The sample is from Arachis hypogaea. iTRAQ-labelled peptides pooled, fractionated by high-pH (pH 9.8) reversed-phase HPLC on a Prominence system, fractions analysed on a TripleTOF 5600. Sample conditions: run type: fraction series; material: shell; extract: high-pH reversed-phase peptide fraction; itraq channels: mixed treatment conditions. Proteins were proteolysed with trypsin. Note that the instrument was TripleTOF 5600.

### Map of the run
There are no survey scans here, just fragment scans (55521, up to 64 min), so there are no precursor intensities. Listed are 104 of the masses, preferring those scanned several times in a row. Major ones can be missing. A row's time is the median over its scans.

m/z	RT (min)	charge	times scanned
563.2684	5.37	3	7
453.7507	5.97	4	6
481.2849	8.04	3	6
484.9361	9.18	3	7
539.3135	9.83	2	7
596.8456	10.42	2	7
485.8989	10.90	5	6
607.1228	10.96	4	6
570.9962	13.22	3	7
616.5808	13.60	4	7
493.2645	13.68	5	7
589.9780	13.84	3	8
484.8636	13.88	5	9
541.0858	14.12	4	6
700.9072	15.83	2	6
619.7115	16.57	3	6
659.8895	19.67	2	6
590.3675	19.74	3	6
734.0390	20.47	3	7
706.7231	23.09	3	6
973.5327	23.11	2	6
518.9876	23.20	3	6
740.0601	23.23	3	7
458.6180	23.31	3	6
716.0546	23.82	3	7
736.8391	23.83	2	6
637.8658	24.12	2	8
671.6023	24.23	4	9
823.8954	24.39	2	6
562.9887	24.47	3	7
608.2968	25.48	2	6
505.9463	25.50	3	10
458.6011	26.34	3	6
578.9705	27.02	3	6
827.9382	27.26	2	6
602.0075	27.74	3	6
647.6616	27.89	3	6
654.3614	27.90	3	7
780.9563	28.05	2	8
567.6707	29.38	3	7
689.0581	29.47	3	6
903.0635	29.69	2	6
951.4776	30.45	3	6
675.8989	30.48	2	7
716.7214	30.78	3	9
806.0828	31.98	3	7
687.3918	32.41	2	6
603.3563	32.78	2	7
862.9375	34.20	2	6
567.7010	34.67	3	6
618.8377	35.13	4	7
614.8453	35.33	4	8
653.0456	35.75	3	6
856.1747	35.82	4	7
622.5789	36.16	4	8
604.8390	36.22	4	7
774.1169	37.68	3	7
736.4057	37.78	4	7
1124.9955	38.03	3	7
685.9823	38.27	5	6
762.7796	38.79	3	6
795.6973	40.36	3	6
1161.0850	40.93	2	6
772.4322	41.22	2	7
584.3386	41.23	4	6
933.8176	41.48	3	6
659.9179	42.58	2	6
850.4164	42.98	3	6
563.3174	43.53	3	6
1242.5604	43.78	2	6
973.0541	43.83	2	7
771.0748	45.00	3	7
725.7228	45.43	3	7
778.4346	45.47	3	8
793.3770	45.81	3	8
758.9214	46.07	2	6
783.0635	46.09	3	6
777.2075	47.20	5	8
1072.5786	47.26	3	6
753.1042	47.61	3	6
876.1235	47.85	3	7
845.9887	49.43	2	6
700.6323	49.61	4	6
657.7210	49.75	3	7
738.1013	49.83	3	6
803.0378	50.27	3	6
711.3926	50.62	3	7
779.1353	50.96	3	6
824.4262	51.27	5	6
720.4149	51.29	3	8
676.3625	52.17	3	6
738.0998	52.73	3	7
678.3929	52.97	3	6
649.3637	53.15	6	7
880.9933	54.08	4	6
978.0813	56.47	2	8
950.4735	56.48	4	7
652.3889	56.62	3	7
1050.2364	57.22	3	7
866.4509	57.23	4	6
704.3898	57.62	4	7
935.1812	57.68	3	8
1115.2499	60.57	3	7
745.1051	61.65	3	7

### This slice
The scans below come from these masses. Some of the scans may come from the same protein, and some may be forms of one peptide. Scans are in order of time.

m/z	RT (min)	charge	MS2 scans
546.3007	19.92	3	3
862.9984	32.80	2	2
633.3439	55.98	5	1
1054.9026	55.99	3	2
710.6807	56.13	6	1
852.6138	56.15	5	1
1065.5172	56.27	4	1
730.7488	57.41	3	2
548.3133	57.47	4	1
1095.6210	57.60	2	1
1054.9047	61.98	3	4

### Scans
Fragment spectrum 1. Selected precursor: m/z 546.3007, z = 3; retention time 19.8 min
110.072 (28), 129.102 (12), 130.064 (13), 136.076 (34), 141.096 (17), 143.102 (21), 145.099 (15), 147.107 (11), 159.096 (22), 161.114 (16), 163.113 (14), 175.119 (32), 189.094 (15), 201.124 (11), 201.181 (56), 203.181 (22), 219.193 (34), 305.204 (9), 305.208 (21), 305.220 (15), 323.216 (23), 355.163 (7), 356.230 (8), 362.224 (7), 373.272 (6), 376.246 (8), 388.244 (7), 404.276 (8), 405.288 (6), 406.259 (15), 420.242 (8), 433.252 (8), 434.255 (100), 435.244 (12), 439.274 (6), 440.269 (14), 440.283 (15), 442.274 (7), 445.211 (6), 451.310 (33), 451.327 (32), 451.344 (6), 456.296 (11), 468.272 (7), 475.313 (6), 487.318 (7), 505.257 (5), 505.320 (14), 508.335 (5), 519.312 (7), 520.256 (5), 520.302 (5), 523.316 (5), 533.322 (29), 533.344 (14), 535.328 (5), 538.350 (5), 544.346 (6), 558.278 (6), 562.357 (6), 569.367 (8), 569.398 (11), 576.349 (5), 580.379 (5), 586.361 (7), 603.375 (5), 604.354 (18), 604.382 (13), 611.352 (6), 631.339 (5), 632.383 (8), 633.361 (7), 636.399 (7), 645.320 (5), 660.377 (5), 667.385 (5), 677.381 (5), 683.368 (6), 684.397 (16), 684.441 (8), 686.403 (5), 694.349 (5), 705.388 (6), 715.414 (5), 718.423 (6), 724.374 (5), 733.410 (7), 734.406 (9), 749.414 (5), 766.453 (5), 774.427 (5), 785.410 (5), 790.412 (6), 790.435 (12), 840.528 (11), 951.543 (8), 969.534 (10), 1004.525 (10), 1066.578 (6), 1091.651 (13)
Leading candidate: [+304.2054]-EVAEGVDLM[+15.9949]VVR (high)
Peaks accounted for:
- y1, 175.119
- y3-NH3, 356.230
- a1, 406.259
- b1, 434.255
- y4-CH4SO, 456.296
- a2, 505.320
- b2, 533.322
- b3-H2O, 586.361
- b3, 604.354
- b4, 733.410
- b5, 790.435
- y9-CH4SO, 969.534
- b7, 1004.525

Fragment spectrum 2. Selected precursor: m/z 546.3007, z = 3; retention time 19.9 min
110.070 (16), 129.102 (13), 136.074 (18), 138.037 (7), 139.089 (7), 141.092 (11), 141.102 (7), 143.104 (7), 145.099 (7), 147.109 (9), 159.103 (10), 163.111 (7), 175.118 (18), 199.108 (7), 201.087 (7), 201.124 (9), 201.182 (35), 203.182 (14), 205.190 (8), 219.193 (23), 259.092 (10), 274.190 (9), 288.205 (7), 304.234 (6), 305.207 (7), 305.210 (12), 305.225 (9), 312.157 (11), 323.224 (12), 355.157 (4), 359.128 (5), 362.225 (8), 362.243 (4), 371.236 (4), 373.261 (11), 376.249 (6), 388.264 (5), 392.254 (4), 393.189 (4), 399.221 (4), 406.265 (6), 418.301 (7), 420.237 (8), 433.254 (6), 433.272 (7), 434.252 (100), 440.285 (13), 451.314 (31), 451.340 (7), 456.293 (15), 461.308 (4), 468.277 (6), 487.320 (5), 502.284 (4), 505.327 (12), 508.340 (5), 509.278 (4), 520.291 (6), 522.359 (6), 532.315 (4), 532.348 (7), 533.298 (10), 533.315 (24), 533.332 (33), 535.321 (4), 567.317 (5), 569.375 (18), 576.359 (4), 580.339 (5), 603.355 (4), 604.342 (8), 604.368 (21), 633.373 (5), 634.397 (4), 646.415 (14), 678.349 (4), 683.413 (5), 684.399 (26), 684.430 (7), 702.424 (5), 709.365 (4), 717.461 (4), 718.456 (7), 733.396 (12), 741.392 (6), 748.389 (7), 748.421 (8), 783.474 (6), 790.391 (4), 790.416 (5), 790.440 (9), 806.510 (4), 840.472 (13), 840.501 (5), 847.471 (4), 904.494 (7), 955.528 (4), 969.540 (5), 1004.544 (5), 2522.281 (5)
Same precursor as scan 1 and at about the same time. Shared peaks include that scan's b1, b2, b3, b4 and y1.
Leading candidate: [+304.2054]-EVAEGVDLM[+15.9949]VVR (high)
Peaks accounted for:
- y1, 175.118
- y2, 274.190
- whole tag, 305.210
- y3, 373.261
- a1, 406.265
- b1, 434.252
- y4-CH4SO, 456.293
- y4-H2O, 502.284
- a2, 505.327
- y4, 520.291
- b2, 533.332
- y5-CH4SO, 569.375
- a3, 576.359
- b3, 604.368
- y5, 633.373
- y6-CH4SO, 684.399
- b4, 733.396
- y6, 748.389
- y7-CH4SO, 783.474
- b5, 790.416
- y7, 847.471
- y8, 904.494
- y9-CH4SO, 969.540

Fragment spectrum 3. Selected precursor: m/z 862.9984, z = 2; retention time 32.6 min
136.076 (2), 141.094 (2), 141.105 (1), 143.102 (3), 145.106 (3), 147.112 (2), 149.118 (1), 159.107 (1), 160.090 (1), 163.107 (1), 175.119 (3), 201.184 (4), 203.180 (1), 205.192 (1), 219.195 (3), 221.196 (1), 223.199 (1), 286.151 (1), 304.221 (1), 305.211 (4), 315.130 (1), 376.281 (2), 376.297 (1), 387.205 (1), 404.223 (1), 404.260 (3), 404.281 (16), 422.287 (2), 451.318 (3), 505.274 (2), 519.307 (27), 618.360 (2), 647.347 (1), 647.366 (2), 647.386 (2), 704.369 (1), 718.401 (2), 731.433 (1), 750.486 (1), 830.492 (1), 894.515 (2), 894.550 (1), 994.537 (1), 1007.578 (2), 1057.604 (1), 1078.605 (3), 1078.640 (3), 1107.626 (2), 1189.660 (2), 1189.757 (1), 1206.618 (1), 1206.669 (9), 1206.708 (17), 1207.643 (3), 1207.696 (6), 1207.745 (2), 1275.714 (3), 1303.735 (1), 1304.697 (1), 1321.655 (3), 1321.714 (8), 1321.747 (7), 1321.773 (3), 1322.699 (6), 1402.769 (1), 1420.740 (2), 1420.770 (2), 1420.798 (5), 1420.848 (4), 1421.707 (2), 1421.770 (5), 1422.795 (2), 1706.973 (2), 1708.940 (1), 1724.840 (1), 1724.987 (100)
Leading candidate: [+304.2054]-VN[+0.9840]QAIYLLTTGAR (high)
Peaks accounted for:
- imm(Y), 136.076
- y1, 175.119
- y3-NH3, 286.151
- whole tag, 305.211
- int(N[+0.9840]QA), 315.130
- a1, 376.281
- y4-NH3, 387.205
- y4, 404.223
- b1, 404.281
- y5, 505.274
- b2, 519.307
- y6, 618.360
- b3, 647.366
- b4, 718.401
- y7, 731.433
- y8, 894.515
- b6, 994.537
- y9, 1007.578
- y10, 1078.640
- b7, 1107.626
- y11-NH3, 1189.660
- y11, 1206.669
- b9-H2O, 1303.735
- y12-NH3, 1304.697
- y12, 1321.714
- b9, 1321.773
- b10, 1422.795
- prec, 1724.987

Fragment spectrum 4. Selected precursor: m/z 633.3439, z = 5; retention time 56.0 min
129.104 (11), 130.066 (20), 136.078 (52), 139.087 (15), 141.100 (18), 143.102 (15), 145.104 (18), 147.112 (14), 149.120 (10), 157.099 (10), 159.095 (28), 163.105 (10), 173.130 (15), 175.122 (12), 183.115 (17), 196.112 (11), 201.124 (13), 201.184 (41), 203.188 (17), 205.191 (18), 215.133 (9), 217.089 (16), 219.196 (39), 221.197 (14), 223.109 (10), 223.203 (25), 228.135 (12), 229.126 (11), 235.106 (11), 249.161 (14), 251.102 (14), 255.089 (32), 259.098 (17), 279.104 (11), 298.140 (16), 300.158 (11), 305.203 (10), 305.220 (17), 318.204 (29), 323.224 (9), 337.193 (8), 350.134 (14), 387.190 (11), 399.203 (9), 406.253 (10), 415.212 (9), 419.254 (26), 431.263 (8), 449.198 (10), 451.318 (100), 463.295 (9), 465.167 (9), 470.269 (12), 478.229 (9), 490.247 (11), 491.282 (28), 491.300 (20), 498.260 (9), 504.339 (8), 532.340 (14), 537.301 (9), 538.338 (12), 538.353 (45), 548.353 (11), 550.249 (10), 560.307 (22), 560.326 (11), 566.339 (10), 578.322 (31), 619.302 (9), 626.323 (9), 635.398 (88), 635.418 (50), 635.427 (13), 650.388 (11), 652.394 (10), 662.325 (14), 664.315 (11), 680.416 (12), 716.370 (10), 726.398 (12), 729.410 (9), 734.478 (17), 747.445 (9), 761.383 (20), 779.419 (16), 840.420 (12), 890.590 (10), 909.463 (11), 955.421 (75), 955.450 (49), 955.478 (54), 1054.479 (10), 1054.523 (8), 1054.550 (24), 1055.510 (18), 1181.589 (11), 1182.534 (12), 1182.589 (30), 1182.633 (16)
Leading candidate: [+304.2054]-WSFDDVQVTDISLADYIGVVPSK[+304.2054] (fairly high)
Peaks accounted for:
- imm(Y), 136.078
- imm(W), 159.095
- int(LAD), 300.158
- y3^2, 318.204
- int(SFD), 350.134
- int(SLAD), 387.190
- y1, 451.318
- a1, 463.295
- int(SFDD), 465.167
- b1, 491.300
- y2, 538.353
- b2-H2O, 560.307
- b2, 578.322
- y3, 635.398
- y4, 734.478
- b4, 840.420
- b5, 955.450
- b6, 1054.523
- b7, 1182.589

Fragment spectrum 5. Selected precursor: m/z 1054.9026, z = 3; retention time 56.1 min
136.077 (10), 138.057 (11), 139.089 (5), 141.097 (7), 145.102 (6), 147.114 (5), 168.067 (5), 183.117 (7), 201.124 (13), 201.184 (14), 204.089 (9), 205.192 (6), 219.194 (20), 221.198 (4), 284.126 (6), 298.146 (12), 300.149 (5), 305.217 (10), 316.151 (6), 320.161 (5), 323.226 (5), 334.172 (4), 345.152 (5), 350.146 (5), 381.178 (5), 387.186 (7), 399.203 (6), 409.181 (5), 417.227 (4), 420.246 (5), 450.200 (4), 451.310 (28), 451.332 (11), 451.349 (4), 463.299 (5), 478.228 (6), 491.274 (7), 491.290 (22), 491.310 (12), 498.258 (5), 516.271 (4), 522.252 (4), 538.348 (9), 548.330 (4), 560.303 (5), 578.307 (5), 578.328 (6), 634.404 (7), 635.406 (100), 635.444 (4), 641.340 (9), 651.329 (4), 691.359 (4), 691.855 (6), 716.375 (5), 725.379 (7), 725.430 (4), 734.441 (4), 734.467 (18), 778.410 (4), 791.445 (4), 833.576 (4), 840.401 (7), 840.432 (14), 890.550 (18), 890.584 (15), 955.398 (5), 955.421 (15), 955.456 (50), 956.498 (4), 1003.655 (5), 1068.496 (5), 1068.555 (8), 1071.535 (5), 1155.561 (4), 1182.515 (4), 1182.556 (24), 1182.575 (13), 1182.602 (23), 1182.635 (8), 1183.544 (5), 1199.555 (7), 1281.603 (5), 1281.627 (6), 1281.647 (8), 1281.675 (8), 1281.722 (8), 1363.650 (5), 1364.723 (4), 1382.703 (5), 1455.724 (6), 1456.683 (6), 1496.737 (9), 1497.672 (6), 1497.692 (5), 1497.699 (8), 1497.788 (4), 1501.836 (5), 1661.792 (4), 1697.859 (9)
The same neutral mass as scan 4, in a different charge state and at about the same time. Shared peaks include scan 4's b2, b4, b5, b7, y1, y2, y3 and y4.
Leading candidate: [+304.2054]-WSFDDVQVTDISLADYIGVVPSK[+304.2054] (high)
Peaks accounted for:
- imm(Y), 136.077
- int(VTD), 316.151
- int(SLAD), 387.186
- y1, 451.310
- a1, 463.299
- b1, 491.290
- y2, 538.348
- b2-H2O, 560.303
- b2, 578.328
- y3, 635.406
- b3, 725.379
- y4, 734.467
- b4, 840.432
- y6, 890.550
- b5, 955.456
- y7, 1003.655
- b7, 1182.575
- b8, 1281.647
- y9, 1281.722
- b9, 1382.703
- b10, 1497.699
- b12, 1697.859

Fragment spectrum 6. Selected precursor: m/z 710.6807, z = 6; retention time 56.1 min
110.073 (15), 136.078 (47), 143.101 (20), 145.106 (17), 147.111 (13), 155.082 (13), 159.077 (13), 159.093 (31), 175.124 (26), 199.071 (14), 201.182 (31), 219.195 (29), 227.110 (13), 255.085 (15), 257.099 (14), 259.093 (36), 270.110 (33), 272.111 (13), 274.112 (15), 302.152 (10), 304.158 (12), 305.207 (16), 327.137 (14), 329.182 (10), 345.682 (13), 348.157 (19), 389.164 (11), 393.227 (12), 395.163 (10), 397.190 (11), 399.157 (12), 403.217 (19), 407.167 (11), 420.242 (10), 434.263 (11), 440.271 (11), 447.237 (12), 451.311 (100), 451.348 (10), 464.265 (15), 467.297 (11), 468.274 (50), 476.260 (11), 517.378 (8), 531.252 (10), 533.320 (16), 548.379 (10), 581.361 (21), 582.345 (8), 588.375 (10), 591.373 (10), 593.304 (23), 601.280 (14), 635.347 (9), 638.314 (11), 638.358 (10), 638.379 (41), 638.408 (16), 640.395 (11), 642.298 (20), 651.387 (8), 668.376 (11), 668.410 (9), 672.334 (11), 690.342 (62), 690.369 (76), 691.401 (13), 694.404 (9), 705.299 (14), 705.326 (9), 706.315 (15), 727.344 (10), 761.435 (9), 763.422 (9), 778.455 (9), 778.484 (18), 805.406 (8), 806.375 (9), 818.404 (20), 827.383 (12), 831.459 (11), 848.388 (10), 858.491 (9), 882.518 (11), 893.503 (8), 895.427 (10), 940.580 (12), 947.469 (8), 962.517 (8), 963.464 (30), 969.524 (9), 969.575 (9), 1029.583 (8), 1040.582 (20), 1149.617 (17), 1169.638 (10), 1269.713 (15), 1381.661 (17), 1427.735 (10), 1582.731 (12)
Leading candidate: [+304.2054]-YLGPFSAQTPSYLTGEFPGDYGWDTAGLSADPEAFAR (fairly high)
Peaks accounted for:
- imm(Y), 136.078
- imm(W), 159.093
- int(PGD), 270.110
- int(GPF), 302.152
- int(AGLS), 329.182
- y6^2, 345.682
- int(PSY), 348.157
- y3, 393.227
- y4-NH3, 447.237
- y4, 464.265
- b1, 468.274
- b2, 581.361
- y5, 593.304
- b3, 638.379
- y6-H2O, 672.334
- y6, 690.369
- b5, 882.518
- y9, 963.464
- b6, 969.524
- b7, 1040.582

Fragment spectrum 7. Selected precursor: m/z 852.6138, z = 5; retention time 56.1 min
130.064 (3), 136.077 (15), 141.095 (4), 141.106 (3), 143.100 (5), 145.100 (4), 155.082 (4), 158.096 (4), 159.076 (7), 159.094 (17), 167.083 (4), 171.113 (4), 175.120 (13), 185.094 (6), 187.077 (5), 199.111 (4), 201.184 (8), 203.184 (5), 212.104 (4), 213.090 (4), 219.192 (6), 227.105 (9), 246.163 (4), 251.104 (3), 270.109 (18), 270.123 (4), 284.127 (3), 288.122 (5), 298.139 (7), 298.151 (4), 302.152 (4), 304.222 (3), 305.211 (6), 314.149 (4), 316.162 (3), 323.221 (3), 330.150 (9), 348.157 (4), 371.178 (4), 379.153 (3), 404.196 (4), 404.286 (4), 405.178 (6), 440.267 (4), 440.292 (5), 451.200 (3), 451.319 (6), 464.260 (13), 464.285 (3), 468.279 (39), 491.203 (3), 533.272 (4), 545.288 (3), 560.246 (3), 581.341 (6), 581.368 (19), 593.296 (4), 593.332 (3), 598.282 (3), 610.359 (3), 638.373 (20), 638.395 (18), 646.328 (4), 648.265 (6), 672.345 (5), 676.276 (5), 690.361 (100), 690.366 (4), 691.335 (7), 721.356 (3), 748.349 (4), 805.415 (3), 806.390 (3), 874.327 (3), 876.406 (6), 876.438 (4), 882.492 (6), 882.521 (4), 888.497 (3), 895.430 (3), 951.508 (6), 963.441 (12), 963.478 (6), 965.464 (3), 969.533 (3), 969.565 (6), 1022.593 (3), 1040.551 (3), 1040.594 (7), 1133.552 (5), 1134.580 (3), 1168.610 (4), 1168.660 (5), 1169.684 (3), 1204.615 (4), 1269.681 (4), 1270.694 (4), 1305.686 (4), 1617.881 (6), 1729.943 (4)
Same neutral mass as scan 6, at another charge and at about the same time. The peaks in common include that scan's b1, b2, b3, b6, y4, y5 and y6.
Leading candidate: [+304.2054]-YLGPFSAQTPSYLTGEFPGDYGWDTAGLSADPEAFAR (fairly high)
Peaks accounted for:
- imm(Y), 136.077
- int(GP), 155.082
- int(SA), 159.076
- imm(W), 159.094
- int(LG), 171.113
- y1, 175.120
- int(SY), 251.104
- int(PGD), 270.109
- int(PEA), 298.139
- int(GPF), 302.152
- whole tag, 305.211
- int(PSY), 348.157
- y4, 464.260
- b1, 468.279
- b2, 581.368
- y5, 593.296
- b3, 638.373
- y6-H2O, 672.345
- y6, 690.361
- y8, 876.406
- b5, 882.492
- b6-H2O, 951.508
- y9, 963.441
- b6, 969.533
- y11, 1133.552
- b8, 1168.610
- y12, 1204.615
- b9, 1269.681
- b9 M+1, 1270.694
- b13, 1729.943

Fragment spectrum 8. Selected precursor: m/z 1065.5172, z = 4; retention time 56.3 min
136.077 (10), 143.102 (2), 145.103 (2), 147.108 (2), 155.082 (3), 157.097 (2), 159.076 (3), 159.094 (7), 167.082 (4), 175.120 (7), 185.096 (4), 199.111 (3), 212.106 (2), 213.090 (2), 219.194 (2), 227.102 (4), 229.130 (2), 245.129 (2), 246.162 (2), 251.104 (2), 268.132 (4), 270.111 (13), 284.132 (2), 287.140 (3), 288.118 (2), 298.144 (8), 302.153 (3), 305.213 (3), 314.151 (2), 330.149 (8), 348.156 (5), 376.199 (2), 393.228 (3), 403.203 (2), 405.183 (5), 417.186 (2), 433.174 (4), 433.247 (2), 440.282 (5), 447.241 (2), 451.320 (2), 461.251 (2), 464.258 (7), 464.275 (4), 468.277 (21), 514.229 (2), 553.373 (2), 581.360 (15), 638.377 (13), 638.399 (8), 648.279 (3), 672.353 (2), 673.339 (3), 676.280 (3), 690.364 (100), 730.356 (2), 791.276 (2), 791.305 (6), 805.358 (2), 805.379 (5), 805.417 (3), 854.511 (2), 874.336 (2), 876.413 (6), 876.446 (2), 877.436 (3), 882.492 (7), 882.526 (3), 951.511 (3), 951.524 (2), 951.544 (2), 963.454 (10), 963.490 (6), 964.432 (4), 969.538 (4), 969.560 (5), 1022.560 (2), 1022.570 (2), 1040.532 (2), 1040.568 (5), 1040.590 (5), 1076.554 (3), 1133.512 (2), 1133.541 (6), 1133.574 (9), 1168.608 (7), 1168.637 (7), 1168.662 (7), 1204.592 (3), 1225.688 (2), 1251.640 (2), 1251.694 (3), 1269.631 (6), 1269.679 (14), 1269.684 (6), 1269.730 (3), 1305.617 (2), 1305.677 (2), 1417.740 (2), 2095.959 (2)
The same neutral mass as scan 6, at another charge and at about the same time. Recurring here: scan 6's b2, b3, b6, b7, y3, y4, y6 and y9.
Leading candidate: [+304.2054]-YLGPFSAQTPSYLTGEFPGDYGWDTAGLSADPEAFAR (high)
Peaks accounted for:
- imm(Y), 136.077
- int(GP), 155.082
- int(SA), 159.076
- imm(W), 159.094
- y1, 175.120
- int(PE), 227.102
- y2-NH3, 229.130
- int(PF), 245.129
- int(SY), 251.104
- int(PGD), 270.111
- int(TGE), 288.118
- int(GPF), 302.153
- whole tag, 305.213
- int(PSY), 348.156
- y3-NH3, 376.199
- y3, 393.228
- y7^2, 403.203
- int(PGDY), 433.174
- a1, 440.282
- y4-NH3, 447.241
- y4, 464.258
- b1, 468.277
- a2, 553.373
- b2, 581.360
- b3, 638.377
- y6-H2O, 672.353
- y6-NH3, 673.339
- y6, 690.364
- y7, 805.379
- a5, 854.511
- y8, 876.413
- b5, 882.492
- b6-H2O, 951.524
- y9, 963.454
- b6, 969.538
- b7-H2O, 1022.560
- b7, 1040.568
- y10, 1076.554
- y11, 1133.574
- b8, 1168.637
- y12, 1204.592
- b9, 1269.679
- y20, 2095.959

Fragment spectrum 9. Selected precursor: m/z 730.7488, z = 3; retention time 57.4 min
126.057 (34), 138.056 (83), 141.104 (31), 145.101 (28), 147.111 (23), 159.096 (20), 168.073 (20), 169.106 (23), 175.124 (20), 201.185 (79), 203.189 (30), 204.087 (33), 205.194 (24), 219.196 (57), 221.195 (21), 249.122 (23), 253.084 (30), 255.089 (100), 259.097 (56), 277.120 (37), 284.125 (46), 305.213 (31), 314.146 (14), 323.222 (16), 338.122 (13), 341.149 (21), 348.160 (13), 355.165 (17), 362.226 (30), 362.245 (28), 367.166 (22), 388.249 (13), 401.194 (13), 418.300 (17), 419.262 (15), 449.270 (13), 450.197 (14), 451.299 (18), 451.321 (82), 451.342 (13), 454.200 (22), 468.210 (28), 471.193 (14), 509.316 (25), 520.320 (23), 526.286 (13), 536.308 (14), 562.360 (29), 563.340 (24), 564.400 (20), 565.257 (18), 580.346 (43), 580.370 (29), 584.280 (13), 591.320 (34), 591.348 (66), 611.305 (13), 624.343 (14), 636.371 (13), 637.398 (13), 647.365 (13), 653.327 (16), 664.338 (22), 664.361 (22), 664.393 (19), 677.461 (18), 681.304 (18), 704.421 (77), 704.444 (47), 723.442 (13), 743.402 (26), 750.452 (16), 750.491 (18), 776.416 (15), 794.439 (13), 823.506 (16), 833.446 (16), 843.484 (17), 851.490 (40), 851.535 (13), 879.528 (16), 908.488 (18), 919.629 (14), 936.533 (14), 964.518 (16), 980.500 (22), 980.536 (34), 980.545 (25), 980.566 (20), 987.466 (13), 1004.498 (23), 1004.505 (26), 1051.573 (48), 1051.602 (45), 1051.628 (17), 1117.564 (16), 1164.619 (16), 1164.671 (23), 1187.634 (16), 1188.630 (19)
Leading candidate: [+304.2054]-TNALFEALFEGIEK[+304.2054] (high)
Peaks accounted for:
- whole tag, 305.213
- y1, 451.321
- y2-H2O, 562.360
- a3, 563.340
- y2, 580.370
- b3, 591.348
- b4, 704.421
- y4, 750.452
- b5, 851.490
- b6, 980.536
- b7, 1051.573
- b8, 1164.671

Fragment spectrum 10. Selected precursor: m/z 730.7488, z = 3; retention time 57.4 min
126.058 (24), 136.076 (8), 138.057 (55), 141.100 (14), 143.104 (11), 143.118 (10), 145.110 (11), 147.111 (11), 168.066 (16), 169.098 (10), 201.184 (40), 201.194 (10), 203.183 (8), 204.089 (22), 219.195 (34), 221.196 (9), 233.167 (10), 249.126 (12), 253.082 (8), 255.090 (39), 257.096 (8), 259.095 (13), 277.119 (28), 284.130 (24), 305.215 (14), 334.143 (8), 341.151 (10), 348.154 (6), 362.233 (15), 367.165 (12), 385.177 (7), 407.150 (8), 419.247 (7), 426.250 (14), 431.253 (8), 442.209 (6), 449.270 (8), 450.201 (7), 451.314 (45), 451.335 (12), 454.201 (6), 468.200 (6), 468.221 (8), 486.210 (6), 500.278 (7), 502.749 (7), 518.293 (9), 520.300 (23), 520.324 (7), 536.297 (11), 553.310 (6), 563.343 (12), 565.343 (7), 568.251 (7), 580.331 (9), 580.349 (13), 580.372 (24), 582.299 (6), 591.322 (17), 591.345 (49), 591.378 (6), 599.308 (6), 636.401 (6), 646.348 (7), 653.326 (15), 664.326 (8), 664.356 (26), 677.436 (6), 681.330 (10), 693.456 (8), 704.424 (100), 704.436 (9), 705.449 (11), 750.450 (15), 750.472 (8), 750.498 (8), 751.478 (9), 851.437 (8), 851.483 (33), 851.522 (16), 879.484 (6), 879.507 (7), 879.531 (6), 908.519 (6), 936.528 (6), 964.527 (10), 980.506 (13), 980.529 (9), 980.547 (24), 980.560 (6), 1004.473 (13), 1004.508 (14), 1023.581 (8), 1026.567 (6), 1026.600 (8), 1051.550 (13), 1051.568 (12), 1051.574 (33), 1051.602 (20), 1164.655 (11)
Same precursor as scan 9 and at about the same time. Recurring here: that scan's b3, b4, b5, b6, b7, b8, y1 and y2.
Leading candidate: [+304.2054]-TNALFEALFEGIEK[+304.2054] (high)
Peaks accounted for:
- int(FEA), 348.154
- y5-H2O^2, 431.253
- y1, 451.314
- b2, 520.300
- a3, 563.343
- y2, 580.372
- b3, 591.345
- y3, 693.456
- b4, 704.424
- y4, 750.472
- b5, 851.483
- y5, 879.507
- b6, 980.529
- a7, 1023.581
- y6, 1026.567
- b7, 1051.574
- b8, 1164.655

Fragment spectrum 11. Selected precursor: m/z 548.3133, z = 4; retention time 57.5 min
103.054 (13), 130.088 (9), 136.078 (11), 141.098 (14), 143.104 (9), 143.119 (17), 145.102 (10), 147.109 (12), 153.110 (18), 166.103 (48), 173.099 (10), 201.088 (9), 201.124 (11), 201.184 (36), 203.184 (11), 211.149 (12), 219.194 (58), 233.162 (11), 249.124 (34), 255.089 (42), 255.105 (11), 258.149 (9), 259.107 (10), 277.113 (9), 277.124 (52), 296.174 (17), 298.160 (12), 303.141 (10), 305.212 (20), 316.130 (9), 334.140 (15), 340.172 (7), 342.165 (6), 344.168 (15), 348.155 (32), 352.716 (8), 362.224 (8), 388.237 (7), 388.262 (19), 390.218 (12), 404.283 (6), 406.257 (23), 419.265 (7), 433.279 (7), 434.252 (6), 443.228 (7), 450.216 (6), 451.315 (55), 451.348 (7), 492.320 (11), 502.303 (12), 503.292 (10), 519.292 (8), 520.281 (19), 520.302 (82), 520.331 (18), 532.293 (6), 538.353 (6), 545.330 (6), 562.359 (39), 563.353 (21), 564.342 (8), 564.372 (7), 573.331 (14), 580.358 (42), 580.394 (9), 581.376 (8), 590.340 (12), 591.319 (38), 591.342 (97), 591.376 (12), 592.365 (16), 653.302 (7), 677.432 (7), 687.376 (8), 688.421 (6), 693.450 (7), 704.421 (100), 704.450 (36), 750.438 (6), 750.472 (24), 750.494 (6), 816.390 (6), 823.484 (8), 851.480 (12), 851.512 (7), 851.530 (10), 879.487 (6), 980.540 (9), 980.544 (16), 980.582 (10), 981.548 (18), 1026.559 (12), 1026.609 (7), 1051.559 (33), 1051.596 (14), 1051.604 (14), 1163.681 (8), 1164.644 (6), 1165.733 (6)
The same neutral mass as scan 9, at another charge and at about the same time. Shared peaks include scan 9's b3, b4, b5, b6, b7, y1 and y2.
Leading candidate: [+304.2054]-TNALFEALFEGIEK[+304.2054] (high)
Peaks accounted for:
- whole tag, 305.212
- int(FEG-H2O), 316.130
- int(FEG), 334.140
- int(FEA), 348.155
- b1, 406.257
- y1, 451.315
- b2, 520.302
- y2-H2O, 562.359
- a3, 563.353
- b3-H2O, 573.331
- y2, 580.358
- b3, 591.342
- y3, 693.450
- b4, 704.421
- y4, 750.472
- b5, 851.480
- b6, 980.540
- y6, 1026.559
- b7, 1051.559
- b8, 1164.644

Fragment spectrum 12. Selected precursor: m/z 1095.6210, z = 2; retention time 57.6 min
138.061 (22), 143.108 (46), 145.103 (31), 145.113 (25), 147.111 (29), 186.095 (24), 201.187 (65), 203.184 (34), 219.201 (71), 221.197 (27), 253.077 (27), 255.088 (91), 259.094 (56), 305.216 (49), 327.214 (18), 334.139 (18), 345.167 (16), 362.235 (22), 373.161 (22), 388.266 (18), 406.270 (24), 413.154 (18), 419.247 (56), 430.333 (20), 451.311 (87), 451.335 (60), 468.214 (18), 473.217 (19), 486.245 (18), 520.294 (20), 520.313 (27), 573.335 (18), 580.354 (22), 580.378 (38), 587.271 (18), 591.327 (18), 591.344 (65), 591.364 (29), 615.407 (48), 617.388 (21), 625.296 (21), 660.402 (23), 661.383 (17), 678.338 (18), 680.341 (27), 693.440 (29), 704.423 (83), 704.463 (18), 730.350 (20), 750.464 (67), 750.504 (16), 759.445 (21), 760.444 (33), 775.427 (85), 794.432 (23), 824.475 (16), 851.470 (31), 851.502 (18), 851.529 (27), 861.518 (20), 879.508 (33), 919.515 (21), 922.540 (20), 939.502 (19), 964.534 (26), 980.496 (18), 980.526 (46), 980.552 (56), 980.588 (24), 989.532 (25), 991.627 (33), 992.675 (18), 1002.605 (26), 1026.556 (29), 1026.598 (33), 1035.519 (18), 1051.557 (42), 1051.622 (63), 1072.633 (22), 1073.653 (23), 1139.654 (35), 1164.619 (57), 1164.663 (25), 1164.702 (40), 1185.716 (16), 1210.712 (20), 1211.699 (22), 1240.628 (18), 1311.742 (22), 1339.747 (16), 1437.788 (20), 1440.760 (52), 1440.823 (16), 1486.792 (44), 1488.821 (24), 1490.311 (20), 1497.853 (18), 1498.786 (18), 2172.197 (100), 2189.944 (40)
The same neutral mass as scan 9, in a different charge state and at about the same time. The peaks in common include scan 9's b3, b4, b5, b6, b7, b8, y1 and y4.
Leading candidate: [+304.2054]-TNALFEALFEGIEK[+304.2054] (high)
Peaks accounted for:
- int(FEG), 334.139
- y1, 451.311
- b2, 520.294
- b3-H2O, 573.335
- y2, 580.354
- b3, 591.344
- y3, 693.440
- b4, 704.423
- y4, 750.464
- b5, 851.502
- y5, 879.508
- b6, 980.526
- b7, 1051.557
- y7, 1139.654
- b8, 1164.663
- y8, 1210.712
- b9, 1311.742
- y9, 1339.747
- b10, 1440.760
- y10, 1486.792
Probably co-isolated: [+304.2054]-NLQDIIAILGMDELSEDDK[+304.2054]LTVAR (3+), giving b4 775.427, b7 1072.633, b8 1185.716, y10 1437.788

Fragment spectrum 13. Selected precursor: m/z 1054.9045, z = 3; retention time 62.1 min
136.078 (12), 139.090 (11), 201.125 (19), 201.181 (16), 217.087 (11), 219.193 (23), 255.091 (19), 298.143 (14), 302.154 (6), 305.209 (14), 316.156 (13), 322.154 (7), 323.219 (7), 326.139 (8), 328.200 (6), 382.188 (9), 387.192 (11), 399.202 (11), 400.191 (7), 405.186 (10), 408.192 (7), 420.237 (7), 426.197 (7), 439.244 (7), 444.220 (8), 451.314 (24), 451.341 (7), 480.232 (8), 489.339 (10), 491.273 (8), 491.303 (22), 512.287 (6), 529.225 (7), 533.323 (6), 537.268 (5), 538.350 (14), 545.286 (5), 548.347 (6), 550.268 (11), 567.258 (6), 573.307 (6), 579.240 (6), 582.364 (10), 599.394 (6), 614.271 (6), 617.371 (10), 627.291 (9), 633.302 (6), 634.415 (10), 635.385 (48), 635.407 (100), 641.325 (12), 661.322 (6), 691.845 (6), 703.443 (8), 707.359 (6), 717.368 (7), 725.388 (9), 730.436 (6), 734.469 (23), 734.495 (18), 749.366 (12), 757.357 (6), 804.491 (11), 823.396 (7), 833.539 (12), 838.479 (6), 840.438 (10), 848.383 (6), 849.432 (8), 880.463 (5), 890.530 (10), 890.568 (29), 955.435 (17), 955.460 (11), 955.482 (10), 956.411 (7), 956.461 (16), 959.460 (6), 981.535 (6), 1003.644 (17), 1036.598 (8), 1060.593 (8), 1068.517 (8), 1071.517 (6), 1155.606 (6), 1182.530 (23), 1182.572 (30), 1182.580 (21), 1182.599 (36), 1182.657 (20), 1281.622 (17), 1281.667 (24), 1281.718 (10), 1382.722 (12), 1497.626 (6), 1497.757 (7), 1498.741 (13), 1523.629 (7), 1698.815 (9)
The same precursor as scan 5, but 6 min later. The peaks in common include scan 5's b8, y1, y2, y3, y4, y6, y7 and y9.
Leading candidate: [+304.2054]-WSFDDVQVTDISLADYIGVVPSK[+304.2054] (high)
Peaks accounted for:
- imm(Y), 136.078
- whole tag, 305.209
- y1, 451.314
- y2, 538.350
- y3, 635.407
- b3, 725.388
- y4, 734.469
- y5, 833.539
- y6, 890.568
- b5, 955.435
- y7, 1003.644
- b7, 1182.572
- b8, 1281.622
- y9, 1281.718

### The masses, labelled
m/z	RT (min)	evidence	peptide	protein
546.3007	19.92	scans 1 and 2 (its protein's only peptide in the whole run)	[+304.2054]-EVAEGVDLM[+15.9949]VVR	Isopropylmalate dehydrogenase-like domain-containing protein (A0A445CCC7) (rests on one peptide)
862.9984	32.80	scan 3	[+304.2054]-VN[+0.9840]QAIYLLTTGAR	Small ribosomal subunit protein uS7 domain-containing protein (A0A445E5B5)
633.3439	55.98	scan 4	[+304.2054]-WSFDDVQVTDISLADYIGVVPSK[+304.2054]	Small ribosomal subunit protein uS7 domain-containing protein (A0A445E5B5)
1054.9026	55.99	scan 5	[+304.2054]-WSFDDVQVTDISLADYIGVVPSK[+304.2054]	Small ribosomal subunit protein uS7 domain-containing protein (A0A445E5B5)
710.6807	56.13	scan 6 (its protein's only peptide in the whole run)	[+304.2054]-YLGPFSAQTPSYLTGEFPGDYGWDTAGLSADPEAFAR	Chlorophyll a-b binding protein, chloroplastic (A0A445DZ22) (rests on one peptide)
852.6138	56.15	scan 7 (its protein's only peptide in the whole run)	[+304.2054]-YLGPFSAQTPSYLTGEFPGDYGWDTAGLSADPEAFAR	Chlorophyll a-b binding protein, chloroplastic (A0A445DZ22) (rests on one peptide)
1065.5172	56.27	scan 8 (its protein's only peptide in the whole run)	[+304.2054]-YLGPFSAQTPSYLTGEFPGDYGWDTAGLSADPEAFAR	Chlorophyll a-b binding protein, chloroplastic (A0A445DZ22) (rests on one peptide)
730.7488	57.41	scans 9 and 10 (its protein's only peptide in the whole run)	[+304.2054]-TNALFEALFEGIEK[+304.2054]	Methionyl-tRNA formyltransferase (A0A444YZ54) (rests on one peptide)
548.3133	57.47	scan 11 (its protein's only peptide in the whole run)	[+304.2054]-TNALFEALFEGIEK[+304.2054]	Methionyl-tRNA formyltransferase (A0A444YZ54) (rests on one peptide)
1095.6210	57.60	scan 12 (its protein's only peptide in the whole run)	[+304.2054]-TNALFEALFEGIEK[+304.2054]	Methionyl-tRNA formyltransferase (A0A444YZ54) (rests on one peptide)
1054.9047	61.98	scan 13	[+304.2054]-WSFDDVQVTDISLADYIGVVPSK[+304.2054]	Small ribosomal subunit protein uS7 domain-containing protein (A0A445E5B5)

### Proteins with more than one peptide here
- Scans 3, 4, 5 and 13: 2 peptides of Small ribosomal subunit protein uS7 domain-containing protein (Ahy_A02g004975, A0A445E5B5). These scans cover residues 25-47 and 159-171 of its 216 residues.